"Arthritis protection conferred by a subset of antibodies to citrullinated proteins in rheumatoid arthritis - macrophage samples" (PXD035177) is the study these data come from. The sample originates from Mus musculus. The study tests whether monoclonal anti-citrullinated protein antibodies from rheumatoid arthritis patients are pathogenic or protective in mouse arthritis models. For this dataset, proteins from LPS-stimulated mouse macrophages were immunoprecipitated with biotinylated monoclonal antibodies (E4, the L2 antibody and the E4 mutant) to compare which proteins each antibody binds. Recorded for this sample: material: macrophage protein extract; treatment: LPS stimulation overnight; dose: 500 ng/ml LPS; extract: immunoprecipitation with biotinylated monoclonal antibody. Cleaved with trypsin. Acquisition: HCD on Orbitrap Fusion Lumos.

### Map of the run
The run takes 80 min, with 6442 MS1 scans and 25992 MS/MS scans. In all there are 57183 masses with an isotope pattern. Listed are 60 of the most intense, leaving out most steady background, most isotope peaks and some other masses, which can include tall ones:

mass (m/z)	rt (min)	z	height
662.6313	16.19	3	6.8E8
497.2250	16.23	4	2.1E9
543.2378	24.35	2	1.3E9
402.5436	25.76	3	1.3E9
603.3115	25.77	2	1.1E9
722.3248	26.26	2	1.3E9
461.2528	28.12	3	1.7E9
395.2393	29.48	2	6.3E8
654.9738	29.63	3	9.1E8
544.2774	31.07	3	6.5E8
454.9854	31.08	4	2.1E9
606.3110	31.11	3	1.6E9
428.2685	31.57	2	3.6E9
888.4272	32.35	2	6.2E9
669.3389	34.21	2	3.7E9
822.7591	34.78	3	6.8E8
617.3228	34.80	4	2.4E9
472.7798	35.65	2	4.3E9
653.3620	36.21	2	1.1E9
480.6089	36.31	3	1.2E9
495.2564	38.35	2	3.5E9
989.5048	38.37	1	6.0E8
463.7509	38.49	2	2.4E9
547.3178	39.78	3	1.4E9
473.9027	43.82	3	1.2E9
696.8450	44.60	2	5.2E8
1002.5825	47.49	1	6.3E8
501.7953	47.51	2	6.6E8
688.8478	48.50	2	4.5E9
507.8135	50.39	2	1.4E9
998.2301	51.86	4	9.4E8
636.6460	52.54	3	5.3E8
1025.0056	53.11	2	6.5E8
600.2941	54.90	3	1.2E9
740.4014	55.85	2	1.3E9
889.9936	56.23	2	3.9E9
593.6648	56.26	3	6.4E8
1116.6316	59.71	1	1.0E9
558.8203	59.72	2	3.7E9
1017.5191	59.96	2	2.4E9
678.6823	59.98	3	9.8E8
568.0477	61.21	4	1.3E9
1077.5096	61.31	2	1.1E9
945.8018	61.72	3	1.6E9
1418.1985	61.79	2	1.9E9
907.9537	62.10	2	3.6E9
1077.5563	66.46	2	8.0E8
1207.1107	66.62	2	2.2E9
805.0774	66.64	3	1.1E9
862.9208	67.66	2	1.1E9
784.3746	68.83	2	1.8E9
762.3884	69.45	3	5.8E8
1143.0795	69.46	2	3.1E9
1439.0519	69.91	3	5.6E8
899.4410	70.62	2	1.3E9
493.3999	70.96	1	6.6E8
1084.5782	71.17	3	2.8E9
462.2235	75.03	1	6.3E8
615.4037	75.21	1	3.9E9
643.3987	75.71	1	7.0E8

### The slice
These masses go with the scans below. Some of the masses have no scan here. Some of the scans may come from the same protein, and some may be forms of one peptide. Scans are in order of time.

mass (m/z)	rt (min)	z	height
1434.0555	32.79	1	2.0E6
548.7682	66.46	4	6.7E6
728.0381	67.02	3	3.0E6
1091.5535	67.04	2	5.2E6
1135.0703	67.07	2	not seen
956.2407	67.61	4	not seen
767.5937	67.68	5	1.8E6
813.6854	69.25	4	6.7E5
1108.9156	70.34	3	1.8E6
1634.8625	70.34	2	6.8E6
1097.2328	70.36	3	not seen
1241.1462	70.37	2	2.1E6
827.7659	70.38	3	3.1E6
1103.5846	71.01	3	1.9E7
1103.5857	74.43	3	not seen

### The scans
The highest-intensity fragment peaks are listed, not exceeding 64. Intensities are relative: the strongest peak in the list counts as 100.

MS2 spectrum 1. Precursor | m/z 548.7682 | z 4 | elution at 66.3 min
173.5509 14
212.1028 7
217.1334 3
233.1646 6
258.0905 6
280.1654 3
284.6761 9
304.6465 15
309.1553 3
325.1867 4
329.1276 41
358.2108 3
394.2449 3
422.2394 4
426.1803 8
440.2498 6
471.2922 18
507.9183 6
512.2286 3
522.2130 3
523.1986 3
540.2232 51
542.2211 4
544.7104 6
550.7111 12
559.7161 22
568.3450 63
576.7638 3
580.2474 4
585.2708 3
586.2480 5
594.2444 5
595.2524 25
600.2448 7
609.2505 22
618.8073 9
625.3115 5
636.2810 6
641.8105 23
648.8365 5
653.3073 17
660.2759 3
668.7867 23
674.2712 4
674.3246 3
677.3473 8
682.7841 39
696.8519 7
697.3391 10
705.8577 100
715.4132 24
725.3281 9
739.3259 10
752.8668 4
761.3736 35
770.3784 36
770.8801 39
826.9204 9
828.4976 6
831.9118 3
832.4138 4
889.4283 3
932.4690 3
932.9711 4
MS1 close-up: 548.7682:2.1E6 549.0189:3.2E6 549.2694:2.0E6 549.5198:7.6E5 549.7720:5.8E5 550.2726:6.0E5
Potential peptides: no peptide assigned

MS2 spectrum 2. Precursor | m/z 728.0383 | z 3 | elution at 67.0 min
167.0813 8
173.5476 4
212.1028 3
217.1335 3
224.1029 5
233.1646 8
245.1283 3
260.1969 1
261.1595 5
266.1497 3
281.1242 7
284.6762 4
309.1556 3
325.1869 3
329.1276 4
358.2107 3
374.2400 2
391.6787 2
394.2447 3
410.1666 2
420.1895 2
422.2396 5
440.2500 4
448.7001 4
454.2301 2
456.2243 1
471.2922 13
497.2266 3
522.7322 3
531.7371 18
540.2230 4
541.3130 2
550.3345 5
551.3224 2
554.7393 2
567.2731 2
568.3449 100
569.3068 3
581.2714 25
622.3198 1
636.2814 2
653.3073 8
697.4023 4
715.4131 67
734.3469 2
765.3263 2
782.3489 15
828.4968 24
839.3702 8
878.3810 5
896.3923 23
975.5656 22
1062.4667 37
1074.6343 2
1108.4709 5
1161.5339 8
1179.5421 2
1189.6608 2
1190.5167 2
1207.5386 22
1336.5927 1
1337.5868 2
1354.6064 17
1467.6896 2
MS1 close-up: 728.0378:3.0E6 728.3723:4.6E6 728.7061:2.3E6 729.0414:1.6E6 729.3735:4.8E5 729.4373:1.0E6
Potential peptides:
- C(cam)PAPNLEGGPS(fo)VFIFPPNIK [85%]
Ions assigned: 568.3449 (y5), 715.4131 (y6), 828.4968 (y7), 896.3923 (b9), 1207.5386 (b12), 975.5656 (y8), 1354.6064 (b13), 782.3489 (b7), 471.2922 (y4), 839.3702 (b8), 233.1646 (internal FI-CO), 653.3073 (b6), 1108.4709 (b11), 422.2396 (internal PPNI), 878.3810 (b9-H2O), 261.1595 (internal FI), 284.6762 (y5^2), 540.2230 (b5), 329.1276 (b3), 358.2107 (y6^2), 309.1556 (internal PPN), 217.1335 (internal FP-CO), 212.1028 (internal PN), 245.1283 (internal FP), 266.1497 (internal PAP), 325.1869 (internal PNL), 1337.5868 (b13-NH3), 551.3224 (y5-NH3), 1190.5167 (b12-NH3), 1189.6608 (y10), 374.2400 (y3), 1179.5421 (a12), 636.2814 (b6-NH3), 1467.6896 (b14), 454.2301 (internal PNLE), 1074.6343 (y9), 765.3263 (b7-NH3), 1336.5927 (b13-H2O), 260.1969 (y2), 456.2243 (internal FPPN), 622.3198 (internal PAPNLE)

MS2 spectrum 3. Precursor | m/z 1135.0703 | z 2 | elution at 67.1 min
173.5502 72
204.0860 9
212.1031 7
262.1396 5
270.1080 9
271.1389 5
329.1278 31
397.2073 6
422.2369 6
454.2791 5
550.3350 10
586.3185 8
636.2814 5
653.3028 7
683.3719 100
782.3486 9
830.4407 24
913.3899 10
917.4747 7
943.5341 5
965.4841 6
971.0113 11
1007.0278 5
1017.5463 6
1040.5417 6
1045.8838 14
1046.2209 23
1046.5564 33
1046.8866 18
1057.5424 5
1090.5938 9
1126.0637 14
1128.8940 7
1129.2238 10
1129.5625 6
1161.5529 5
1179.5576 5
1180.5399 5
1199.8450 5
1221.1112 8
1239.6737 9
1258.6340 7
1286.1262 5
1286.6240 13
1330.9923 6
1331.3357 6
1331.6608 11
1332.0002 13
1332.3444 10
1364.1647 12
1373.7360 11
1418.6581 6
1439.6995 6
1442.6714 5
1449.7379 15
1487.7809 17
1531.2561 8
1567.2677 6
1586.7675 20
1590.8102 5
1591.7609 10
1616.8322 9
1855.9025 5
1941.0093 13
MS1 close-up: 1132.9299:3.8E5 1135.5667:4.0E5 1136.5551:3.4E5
Compared with scan 2, this peptide measures about 87.03 Da heavier. Recurring here: that scan's b3, b6 and b7.
Potential peptides:
- C(cam)PAPNLEGGPSVFIFPPNIKD [99%]
Ions assigned: 683.3719 (y6), 329.1278 (b3), 830.4407 (y7), 1586.7675 (b15), 1487.7809 (y14), 1126.0637 (prec-H2O^2), 1941.0093 (y18), 971.0113 (y18^2), 1373.7360 (y12), 550.3350 (internal PPNIK), 782.3486 (b7), 1090.5938 (y9), 1616.8322 (y15), 586.3185 (y5), 653.3028 (b6), 212.1031 (internal PN), 422.2369 (internal PPNI), 1439.6995 (b14), 636.2814 (b6-NH3), 262.1396 (y2)

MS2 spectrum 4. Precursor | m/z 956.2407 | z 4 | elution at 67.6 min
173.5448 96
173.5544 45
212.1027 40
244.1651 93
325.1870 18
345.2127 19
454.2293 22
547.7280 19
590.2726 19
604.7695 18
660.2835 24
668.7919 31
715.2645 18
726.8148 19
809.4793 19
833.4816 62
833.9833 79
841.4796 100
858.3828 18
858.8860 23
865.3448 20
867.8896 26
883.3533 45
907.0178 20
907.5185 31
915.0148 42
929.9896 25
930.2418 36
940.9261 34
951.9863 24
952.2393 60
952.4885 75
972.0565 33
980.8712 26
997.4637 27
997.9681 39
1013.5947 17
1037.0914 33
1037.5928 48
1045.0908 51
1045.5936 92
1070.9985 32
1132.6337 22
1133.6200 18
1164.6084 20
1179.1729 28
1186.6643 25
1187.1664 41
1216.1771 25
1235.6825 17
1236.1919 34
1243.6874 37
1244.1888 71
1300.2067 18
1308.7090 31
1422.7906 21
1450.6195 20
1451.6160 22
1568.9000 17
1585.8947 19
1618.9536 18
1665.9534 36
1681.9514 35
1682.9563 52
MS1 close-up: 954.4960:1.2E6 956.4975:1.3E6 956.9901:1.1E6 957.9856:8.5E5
Potential peptides:
- EC(cam)HKC(cam)PAPNLEGGPSVFIFPPNIKDVLM(ox)ISLTPK [90%]
Ions assigned: 841.4796 (y15^2), 244.1651 (y2), 1045.5936 (y18^2+i), 952.4885 (prec-NH3^4+2i), 1244.1888 (y23^2+i), 952.2393 (prec-NH3^4+i), 1682.9563 (y15+i), 1045.0908 (y18^2), 883.3533 (b7), 915.0148 (y16^2), 1187.1664 (y21^2+i), 212.1027 (internal GGP), 997.9681 (b18^2+i), 1243.6874 (y23^2), 1681.9514 (y15), 940.9261 (b17^2), 1070.9985 (b19^2), 668.7919 (b11^2), 997.4637 (b18^2), 1186.6643 (y21^2), 951.9863 (prec-NH3^4), 660.2835 (b11-NH3^2), 858.8860 (b16-H2O^2+i), 1132.6337 (y10), 454.2293 (internal PNLE), 1451.6160 (b13+i), 865.3448 (b7-H2O), 1450.6195 (b13), 547.7280 (b9^2), 345.2127 (y3), 809.4793 (y15-CH4SO^2), 858.3828 (b16-H2O^2), 715.2645 (b5), 325.1870 (internal PNL)

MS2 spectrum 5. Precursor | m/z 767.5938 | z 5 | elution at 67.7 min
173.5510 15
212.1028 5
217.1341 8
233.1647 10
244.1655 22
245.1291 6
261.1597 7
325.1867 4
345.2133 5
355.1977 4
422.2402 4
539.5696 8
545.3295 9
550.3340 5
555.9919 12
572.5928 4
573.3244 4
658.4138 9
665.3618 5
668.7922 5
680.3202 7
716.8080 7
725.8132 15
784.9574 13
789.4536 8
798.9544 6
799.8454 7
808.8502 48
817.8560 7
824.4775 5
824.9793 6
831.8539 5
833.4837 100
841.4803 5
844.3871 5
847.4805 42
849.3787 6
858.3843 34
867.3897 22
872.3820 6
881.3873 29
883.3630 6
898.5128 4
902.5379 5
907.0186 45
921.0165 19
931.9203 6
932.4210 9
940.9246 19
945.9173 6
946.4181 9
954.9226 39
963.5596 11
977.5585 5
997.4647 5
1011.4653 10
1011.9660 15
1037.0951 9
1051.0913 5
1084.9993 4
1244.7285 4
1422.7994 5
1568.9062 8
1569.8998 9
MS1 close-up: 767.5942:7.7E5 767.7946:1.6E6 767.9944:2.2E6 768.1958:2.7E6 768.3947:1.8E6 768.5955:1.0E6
Potential peptides:
- EC(cam)HKC(cam)PAPNLEGGPS(fo)VFIFPPNIKDVLMISLTPK [35%]
Ions assigned: 833.4837 (y15^2), 907.0186 (y16^2), 954.9226 (b17^2), 881.3873 (b16^2), 244.1655 (y2), 1011.9660 (b18^2+i), 725.8132 (b13^2), 784.9574 (y14^2), 555.9919 (y15^3), 963.5596 (y17^2), 233.1647 (internal FI-CO), 1011.4653 (b18^2), 545.3295 (y5), 658.4138 (y6), 946.4181 (b17-H2O^2+i), 1569.8998 (y14+i), 1037.0951 (y18^2), 789.4536 (y7), 1568.9062 (y14), 217.1341 (internal FP-CO), 261.1597 (internal FI), 716.8080 (b13-H2O^2), 824.9793 (y15-H2O^2+i), 945.9173 (b17-H2O^2), 883.3630 (b7), 245.1291 (internal FP), 872.3820 (b16-H2O^2), 668.7922 (b11^2), 550.3340 (internal PPNIK), 212.1028 (internal PN), 824.4775 (y15-H2O^2), 902.5379 (y8), 831.8539 (b15^2), 665.3618 (internal PPNIKD), 345.2133 (y3), 898.5128 (y16-NH3^2), 1084.9993 (b19^2), 325.1867 (internal PNL), 1244.7285 (y11), 422.2402 (internal PPNI)

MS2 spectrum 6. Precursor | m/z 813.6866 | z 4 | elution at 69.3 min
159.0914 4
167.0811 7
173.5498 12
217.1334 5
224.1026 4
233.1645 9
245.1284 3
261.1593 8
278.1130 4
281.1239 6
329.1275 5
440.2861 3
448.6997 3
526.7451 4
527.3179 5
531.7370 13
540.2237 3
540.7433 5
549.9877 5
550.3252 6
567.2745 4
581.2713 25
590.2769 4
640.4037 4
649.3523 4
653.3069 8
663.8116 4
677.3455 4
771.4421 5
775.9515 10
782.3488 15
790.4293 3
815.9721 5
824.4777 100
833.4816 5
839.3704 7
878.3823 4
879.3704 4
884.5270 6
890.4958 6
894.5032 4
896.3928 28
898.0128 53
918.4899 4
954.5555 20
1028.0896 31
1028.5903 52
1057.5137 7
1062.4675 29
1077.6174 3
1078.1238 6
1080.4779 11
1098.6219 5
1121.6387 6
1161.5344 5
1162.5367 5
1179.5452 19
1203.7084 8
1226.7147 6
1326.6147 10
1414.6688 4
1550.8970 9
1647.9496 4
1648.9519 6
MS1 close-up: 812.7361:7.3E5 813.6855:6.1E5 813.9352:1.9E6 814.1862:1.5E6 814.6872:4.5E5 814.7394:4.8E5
Compared with scan 3, the neutral mass is about 982.59 Da heavier. Recurring here: scan 3's b3, b6 and b7.
Potential peptides:
- C(cam)PAPNLEGGPSVFIFPPNIKDVLMISLTPK [80%]
- PC(cam)APNLEGGPSVFIFPPNIKDVLMISLTPK [5%]
The order of two neighbouring residues is in doubt.
Ions assigned (best match): 824.4777 (y15-H2O^2), 898.0128 (y16-H2O^2), 1028.5903 (y18-H2O^2+i), 1028.0896 (y18-H2O^2), 1062.4675 (b11-H2O), 896.3928 (b9), 954.5555 (y17-H2O^2), 1179.5452 (b12), 782.3488 (b7), 1080.4779 (b11), 775.9515 (y14-H2O^2), 1326.6147 (b13), 233.1645 (internal FI-CO), 1550.8970 (y14-H2O), 653.3069 (b6), 261.1593 (internal FI), 839.3704 (b8), 1121.6387 (y20-NH3^2), 1648.9519 (y15-H2O+i), 884.5270 (y8-H2O), 1078.1238 (y19-NH3^2), 1226.7147 (y11-H2O), 771.4421 (y7-H2O), 527.3179 (y5-H2O), 329.1275 (b3), 833.4816 (y15^2), 1162.5367 (b12-H2O+i), 1161.5344 (b12-H2O), 1098.6219 (y10-H2O), 217.1334 (internal FP-CO), 879.3704 (b9-NH3), 878.3823 (b9-H2O), 1647.9496 (y15-H2O), 640.4037 (y6-H2O), 245.1284 (internal FP), 1077.6174 (y19-H2O^2), 540.2237 (b5), 440.2861 (y4-H2O)

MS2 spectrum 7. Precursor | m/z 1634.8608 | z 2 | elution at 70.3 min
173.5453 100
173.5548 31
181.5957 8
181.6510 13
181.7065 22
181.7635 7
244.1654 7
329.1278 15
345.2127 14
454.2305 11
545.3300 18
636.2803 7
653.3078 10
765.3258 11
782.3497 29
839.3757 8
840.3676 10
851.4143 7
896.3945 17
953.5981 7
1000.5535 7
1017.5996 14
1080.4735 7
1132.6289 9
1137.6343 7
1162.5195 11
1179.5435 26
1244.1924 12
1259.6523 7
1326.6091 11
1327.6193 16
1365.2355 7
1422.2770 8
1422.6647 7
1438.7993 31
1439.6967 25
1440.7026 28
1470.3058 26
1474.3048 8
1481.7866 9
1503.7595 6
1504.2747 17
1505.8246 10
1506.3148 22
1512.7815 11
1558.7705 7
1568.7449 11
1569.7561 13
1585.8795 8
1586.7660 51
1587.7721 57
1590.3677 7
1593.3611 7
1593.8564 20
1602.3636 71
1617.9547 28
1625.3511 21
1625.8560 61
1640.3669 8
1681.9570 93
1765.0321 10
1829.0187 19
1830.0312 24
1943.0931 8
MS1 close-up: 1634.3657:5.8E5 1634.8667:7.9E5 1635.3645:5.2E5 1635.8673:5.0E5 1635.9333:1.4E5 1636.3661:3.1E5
Potential peptides:
- C(cam)PAPNLEGGPSVFIFPPNIKDVLM(ox)ISLTPK selected as M+1 [99%]
Ions assigned: 1681.9570 (y15), 1602.3636 (prec-CH4SO^2), 1625.8560 (prec-NH3^2), 1587.7721 (b15+i), 1586.7660 (b15), 782.3497 (b7), 1440.7026 (b14+i), 1617.9547 (y15-CH4SO), 1470.3058 (y27^2), 1179.5435 (b12), 1439.6967 (b14), 1830.0312 (y16+i), 1506.3148 (y28^2+i), 1625.3511 (prec-H2O^2), 1829.0187 (y16), 545.3300 (y5), 896.3945 (b9), 1504.2747 (b28-NH3^2), 1327.6193 (b13+i), 329.1278 (b3), 345.2127 (y3), 1017.5996 (y9), 1569.7561 (b15-H2O+i), 1326.6091 (b13), 1568.7449 (b15-H2O), 1512.7815 (b28^2), 1162.5195 (b12-NH3), 454.2305 (internal PNLE), 765.3258 (b7-NH3), 653.3078 (b6), 1505.8246 (y28^2), 1765.0321 (y16-CH4SO), 1132.6289 (y10), 839.3757 (b8), 953.5981 (y9-CH4SO), 1422.6647 (b14-NH3), 636.2803 (b6-NH3), 244.1654 (y2), 1558.7705 (a15), 1080.4735 (b11)

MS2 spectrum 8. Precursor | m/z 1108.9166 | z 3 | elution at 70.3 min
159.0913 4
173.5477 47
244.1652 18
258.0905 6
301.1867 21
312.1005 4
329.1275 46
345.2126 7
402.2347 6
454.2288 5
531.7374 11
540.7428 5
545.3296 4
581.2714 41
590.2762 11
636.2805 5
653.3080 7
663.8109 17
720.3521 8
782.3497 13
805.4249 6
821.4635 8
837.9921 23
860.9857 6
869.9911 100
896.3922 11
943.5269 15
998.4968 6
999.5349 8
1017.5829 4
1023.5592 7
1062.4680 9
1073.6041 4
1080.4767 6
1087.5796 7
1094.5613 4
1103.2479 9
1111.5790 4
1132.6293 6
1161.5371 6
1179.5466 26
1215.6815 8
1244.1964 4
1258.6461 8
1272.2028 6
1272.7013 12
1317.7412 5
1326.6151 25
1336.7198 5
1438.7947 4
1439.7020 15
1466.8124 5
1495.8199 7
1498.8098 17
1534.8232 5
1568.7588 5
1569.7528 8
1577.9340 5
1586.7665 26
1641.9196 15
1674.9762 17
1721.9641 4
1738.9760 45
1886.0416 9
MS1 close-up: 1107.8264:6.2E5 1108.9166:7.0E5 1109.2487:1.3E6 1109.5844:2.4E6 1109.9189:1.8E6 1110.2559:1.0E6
Compared with scan 4, the neutral mass is about 497.21 Da lighter. Recurring here: scan 4's y2, y3 and y10.
Potential peptides:
- C(cam)PAPNLEGGPSVFIFPPNIK(cam)DVLM(ox)ISLTPK [65%]
- PC(cam)APNLEGGPSVFIFPPNIK(cam)DVLM(ox)ISLTPK [25%]
The order of two neighbouring residues is in doubt.
Ions assigned (best match): 869.9911 (y15^2), 329.1275 (b3), 1738.9760 (y15), 1586.7665 (b15), 1179.5466 (b12), 1326.6151 (b13), 837.9921 (y15-CH4SO^2), 244.1652 (y2), 1674.9762 (y15-CH4SO), 1498.8098 (y27^2), 943.5269 (y16^2), 1439.7020 (b14), 1641.9196 (y14), 782.3497 (b7), 1272.7013 (y23^2+i), 896.3922 (b9), 1103.2479 (prec-NH3^3), 1062.4680 (b11-H2O), 1886.0416 (y16), 821.4635 (y14^2), 1569.7528 (b15-NH3), 653.3080 (b6), 1087.5796 (prec-CH4SO^3), 345.2126 (y3), 860.9857 (y15-H2O^2), 1080.4767 (b11), 1272.2028 (y23^2), 258.0905 (b2), 1161.5371 (b12-H2O), 1132.6293 (y10), 1317.7412 (y11), 636.2805 (b6-NH3), 1336.7198 (y24^2), 1466.8124 (y27-CH4SO^2), 454.2288 (internal PNLE), 1568.7588 (b15-H2O), 1577.9340 (y14-CH4SO), 1721.9641 (y15-NH3), 545.3296 (y5), 1073.6041 (y18^2)

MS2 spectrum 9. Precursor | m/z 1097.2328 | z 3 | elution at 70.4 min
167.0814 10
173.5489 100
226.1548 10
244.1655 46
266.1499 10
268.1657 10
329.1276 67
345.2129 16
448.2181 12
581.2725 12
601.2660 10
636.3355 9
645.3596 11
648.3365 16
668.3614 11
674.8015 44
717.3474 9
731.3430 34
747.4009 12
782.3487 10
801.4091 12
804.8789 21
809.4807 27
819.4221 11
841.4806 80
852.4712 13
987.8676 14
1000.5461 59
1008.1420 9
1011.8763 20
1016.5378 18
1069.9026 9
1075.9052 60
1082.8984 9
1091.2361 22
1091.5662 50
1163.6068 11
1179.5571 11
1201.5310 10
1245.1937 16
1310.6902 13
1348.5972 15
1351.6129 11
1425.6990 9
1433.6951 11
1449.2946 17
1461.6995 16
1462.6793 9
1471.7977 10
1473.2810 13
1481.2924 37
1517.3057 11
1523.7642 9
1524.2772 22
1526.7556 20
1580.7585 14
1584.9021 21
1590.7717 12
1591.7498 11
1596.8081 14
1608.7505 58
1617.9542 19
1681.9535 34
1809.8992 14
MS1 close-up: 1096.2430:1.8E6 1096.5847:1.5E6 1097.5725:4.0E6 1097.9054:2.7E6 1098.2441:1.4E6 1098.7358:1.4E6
Potential peptides:
- C(cam)PAPNLEGGPSVFIFPPNIKDVLM(ox)ISLTPK with a sodium ion in place of a proton (+21.982 Da); the site is not settled [40%]
Ions assigned: 841.4806 (y15^2), 329.1276 (b3), 1075.9052 (prec-CH4SO^3), 1608.7505 (b15), 1091.5662 (prec-NH3^3), 244.1655 (y2), 1481.2924 (y27^2), 1681.9535 (y15), 809.4807 (y15-CH4SO^2), 1091.2361 (prec-H2O^3), 1524.2772 (b28^2+i), 1584.9021 (y14), 1617.9542 (y15-CH4SO), 1449.2946 (y27-CH4SO^2), 345.2129 (y3), 1348.5972 (b13), 987.8676 (y27^3), 1580.7585 (a15), 1310.6902 (y24-NH3^2), 266.1499 (internal PAP), 1201.5310 (b12), 226.1548 (y2-H2O), 1523.7642 (b28^2)

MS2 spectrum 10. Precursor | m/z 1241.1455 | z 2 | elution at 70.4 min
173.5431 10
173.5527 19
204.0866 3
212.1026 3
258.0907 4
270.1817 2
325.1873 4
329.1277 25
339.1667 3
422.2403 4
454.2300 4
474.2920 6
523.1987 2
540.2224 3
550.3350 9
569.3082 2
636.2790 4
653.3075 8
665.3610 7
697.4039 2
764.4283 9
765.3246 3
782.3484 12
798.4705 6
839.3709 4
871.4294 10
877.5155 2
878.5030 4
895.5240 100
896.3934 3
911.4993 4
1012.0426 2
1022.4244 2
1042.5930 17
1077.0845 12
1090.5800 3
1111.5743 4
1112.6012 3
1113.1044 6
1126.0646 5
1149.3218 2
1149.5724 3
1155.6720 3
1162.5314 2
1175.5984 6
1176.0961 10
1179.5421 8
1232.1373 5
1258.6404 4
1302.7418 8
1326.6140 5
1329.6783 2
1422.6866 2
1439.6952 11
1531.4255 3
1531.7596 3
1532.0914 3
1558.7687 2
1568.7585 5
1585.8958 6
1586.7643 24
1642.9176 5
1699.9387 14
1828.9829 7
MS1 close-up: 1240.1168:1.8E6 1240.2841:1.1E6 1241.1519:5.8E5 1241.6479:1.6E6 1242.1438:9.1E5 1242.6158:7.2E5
Against scan 3, the neutral mass is about 212.15 Da heavier. Shared peaks include that scan's b3, b6, b7, b14 and b15. Shifted by that mass: that scan's y2 to 474.2920 (y4 here), y5 to 798.4705 (y7 here), y6 to 895.5240 (y8 here), y7 to 1042.5930 (y9 here), y9 to 1302.7418 (y11 here).
Potential peptides:
- C(cam)PAPNLEGGPSVFIFPPNIKDVL [99%]
Ions assigned: 895.5240 (y8), 329.1277 (b3), 1586.7643 (b15), 1042.5930 (y9), 1699.9387 (y16), 782.3484 (b7), 1077.0845 (y20^2), 1439.6952 (b14), 1176.0961 (b22^2+i), 550.3350 (internal PPNIK), 1302.7418 (y11), 653.3075 (b6), 1179.5421 (b12), 1828.9829 (y17), 665.3610 (internal PPNIKD), 474.2920 (y4), 1175.5984 (b22^2), 1113.1044 (y21^2+i), 1585.8958 (y14), 798.4705 (y7), 1232.1373 (prec-H2O^2), 1126.0646 (b21^2), 1568.7585 (b15-H2O), 1642.9176 (y15), 1326.6140 (b13), 454.2300 (internal PNLE), 636.2790 (b6-NH3), 839.3709 (b8), 422.2403 (internal PPNI), 878.5030 (y8-NH3), 258.0907 (b2), 325.1873 (internal PNL), 896.3934 (b9), 540.2224 (b5), 765.3246 (b7-NH3), 1112.6012 (y21^2), 212.1026 (internal PN), 1155.6720 (y10), 1558.7687 (a15), 877.5155 (y8-H2O), 523.1987 (b5-NH3)

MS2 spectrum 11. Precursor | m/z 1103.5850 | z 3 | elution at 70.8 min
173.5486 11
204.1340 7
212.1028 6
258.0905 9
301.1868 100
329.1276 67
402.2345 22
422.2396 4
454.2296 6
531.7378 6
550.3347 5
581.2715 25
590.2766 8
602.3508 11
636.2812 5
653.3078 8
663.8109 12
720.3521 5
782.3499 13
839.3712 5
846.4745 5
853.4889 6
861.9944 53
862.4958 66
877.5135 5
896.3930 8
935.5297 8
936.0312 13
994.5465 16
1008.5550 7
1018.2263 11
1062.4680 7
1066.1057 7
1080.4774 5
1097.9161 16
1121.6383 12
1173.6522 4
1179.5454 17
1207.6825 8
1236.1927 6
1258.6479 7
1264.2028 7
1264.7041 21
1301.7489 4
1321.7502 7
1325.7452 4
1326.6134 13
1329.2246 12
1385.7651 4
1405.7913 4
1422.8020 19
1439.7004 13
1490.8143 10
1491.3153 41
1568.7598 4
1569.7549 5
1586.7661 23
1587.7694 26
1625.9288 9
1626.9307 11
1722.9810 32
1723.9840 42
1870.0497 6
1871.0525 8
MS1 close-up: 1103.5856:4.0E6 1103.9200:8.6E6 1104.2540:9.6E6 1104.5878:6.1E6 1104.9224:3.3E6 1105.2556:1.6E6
Potential peptides: no confident match

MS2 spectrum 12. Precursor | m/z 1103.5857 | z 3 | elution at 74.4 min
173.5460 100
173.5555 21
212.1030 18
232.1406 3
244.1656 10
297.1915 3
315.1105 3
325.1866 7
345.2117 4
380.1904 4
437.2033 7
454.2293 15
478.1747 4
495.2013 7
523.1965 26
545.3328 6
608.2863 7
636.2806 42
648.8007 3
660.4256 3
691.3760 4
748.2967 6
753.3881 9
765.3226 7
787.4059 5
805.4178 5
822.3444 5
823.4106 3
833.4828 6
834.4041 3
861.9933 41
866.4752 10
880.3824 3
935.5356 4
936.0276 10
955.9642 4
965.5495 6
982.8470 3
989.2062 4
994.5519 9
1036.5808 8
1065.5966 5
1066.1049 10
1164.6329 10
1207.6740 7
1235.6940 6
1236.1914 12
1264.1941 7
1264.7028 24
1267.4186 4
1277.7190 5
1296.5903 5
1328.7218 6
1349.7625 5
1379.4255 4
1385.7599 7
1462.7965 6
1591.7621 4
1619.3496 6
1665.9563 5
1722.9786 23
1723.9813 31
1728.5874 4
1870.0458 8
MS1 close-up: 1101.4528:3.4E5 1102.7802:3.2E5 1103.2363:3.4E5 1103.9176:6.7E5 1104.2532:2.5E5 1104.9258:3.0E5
Potential peptides:
- C(cam)PAPNLEGGPSVFIFPPNIK(cam)DVLMISLTPK [20%]
- C(cam)PAPNLEGGPSVFIFPPNIKDVLM(cam)ISLTPK [15%]
Same sequence; the site is what is uncertain.
Ions assigned (best match): 636.2806 (b6-NH3), 861.9933 (y15^2), 1723.9813 (y15+i), 523.1965 (b5-NH3), 1722.9786 (y15), 212.1030 (internal GGP), 454.2293 (internal PNLE), 1236.1914 (y22^2+i), 244.1656 (y2), 1066.1049 (y18^2+i), 1870.0458 (y16), 325.1866 (internal PNL), 1264.1941 (y23^2), 765.3226 (b7-NH3), 545.3328 (y5), 1235.6940 (y22^2), 1328.7218 (y24^2), 1065.5966 (y18^2), 822.3444 (b8-NH3), 935.5356 (y16^2), 345.2117 (y3), 380.1904 (internal PAPN), 691.3760 (internal PSVFIF)

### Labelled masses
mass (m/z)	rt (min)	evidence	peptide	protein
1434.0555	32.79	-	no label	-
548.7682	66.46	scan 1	no label	-
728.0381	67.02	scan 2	C(cam)PAPNLEGGPS(fo)VFIFPPNIK	Ighg2b
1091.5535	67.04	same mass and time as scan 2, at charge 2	C(cam)PAPNLEGGPS(fo)VFIFPPNIK	Ighg2b
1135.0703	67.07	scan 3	C(cam)PAPNLEGGPSVFIFPPNIKD	Ighg2b
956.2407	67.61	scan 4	EC(cam)HKC(cam)PAPNLEGGPSVFIFPPNIKDVLM(ox)ISLTPK	Ighg2b
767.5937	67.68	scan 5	EC(cam)HKC(cam)PAPNLEGGPS(fo)VFIFPPNIKDVLMISLTPK (only a guess)	Ighg2b, if the peptide is right
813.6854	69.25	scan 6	C(cam)PAPNLEGGPSVFIFPPNIKDVLMISLTPK (uncertain)	Ighg2b, if the peptide is right
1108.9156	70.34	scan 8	C(cam)PAPNLEGGPSVFIFPPNIK(cam)DVLM(ox)ISLTPK (uncertain)	Ighg2b, if the peptide is right
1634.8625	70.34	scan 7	C(cam)PAPNLEGGPSVFIFPPNIKDVLM(ox)ISLTPK selected as M+1	Ighg2b
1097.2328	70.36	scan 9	C(cam)PAPNLEGGPSVFIFPPNIKDVLM(ox)ISLTPK plus a sodium ion in place of a proton (+21.982 Da), site not determined (only a guess)	Ighg2b, if the peptide is right
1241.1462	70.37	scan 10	C(cam)PAPNLEGGPSVFIFPPNIKDVL	Ighg2b
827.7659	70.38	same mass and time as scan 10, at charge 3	C(cam)PAPNLEGGPSVFIFPPNIKDVL	Ighg2b
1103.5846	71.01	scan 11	no label	-
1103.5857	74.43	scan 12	C(cam)PAPNLEGGPSVFIFPPNIK(cam)DVLMISLTPK (only a guess)	Ighg2b, if the peptide is right

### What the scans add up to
- Scans 2, 3, 4, 7 and 10: 5 peptides of Immunoglobulin heavy constant gamma 2B (Ighg2b, P01867). These scans cover residues 113-146 of its 404 residues. Scans 5, 6, 8, 9 and 12 may belong here too.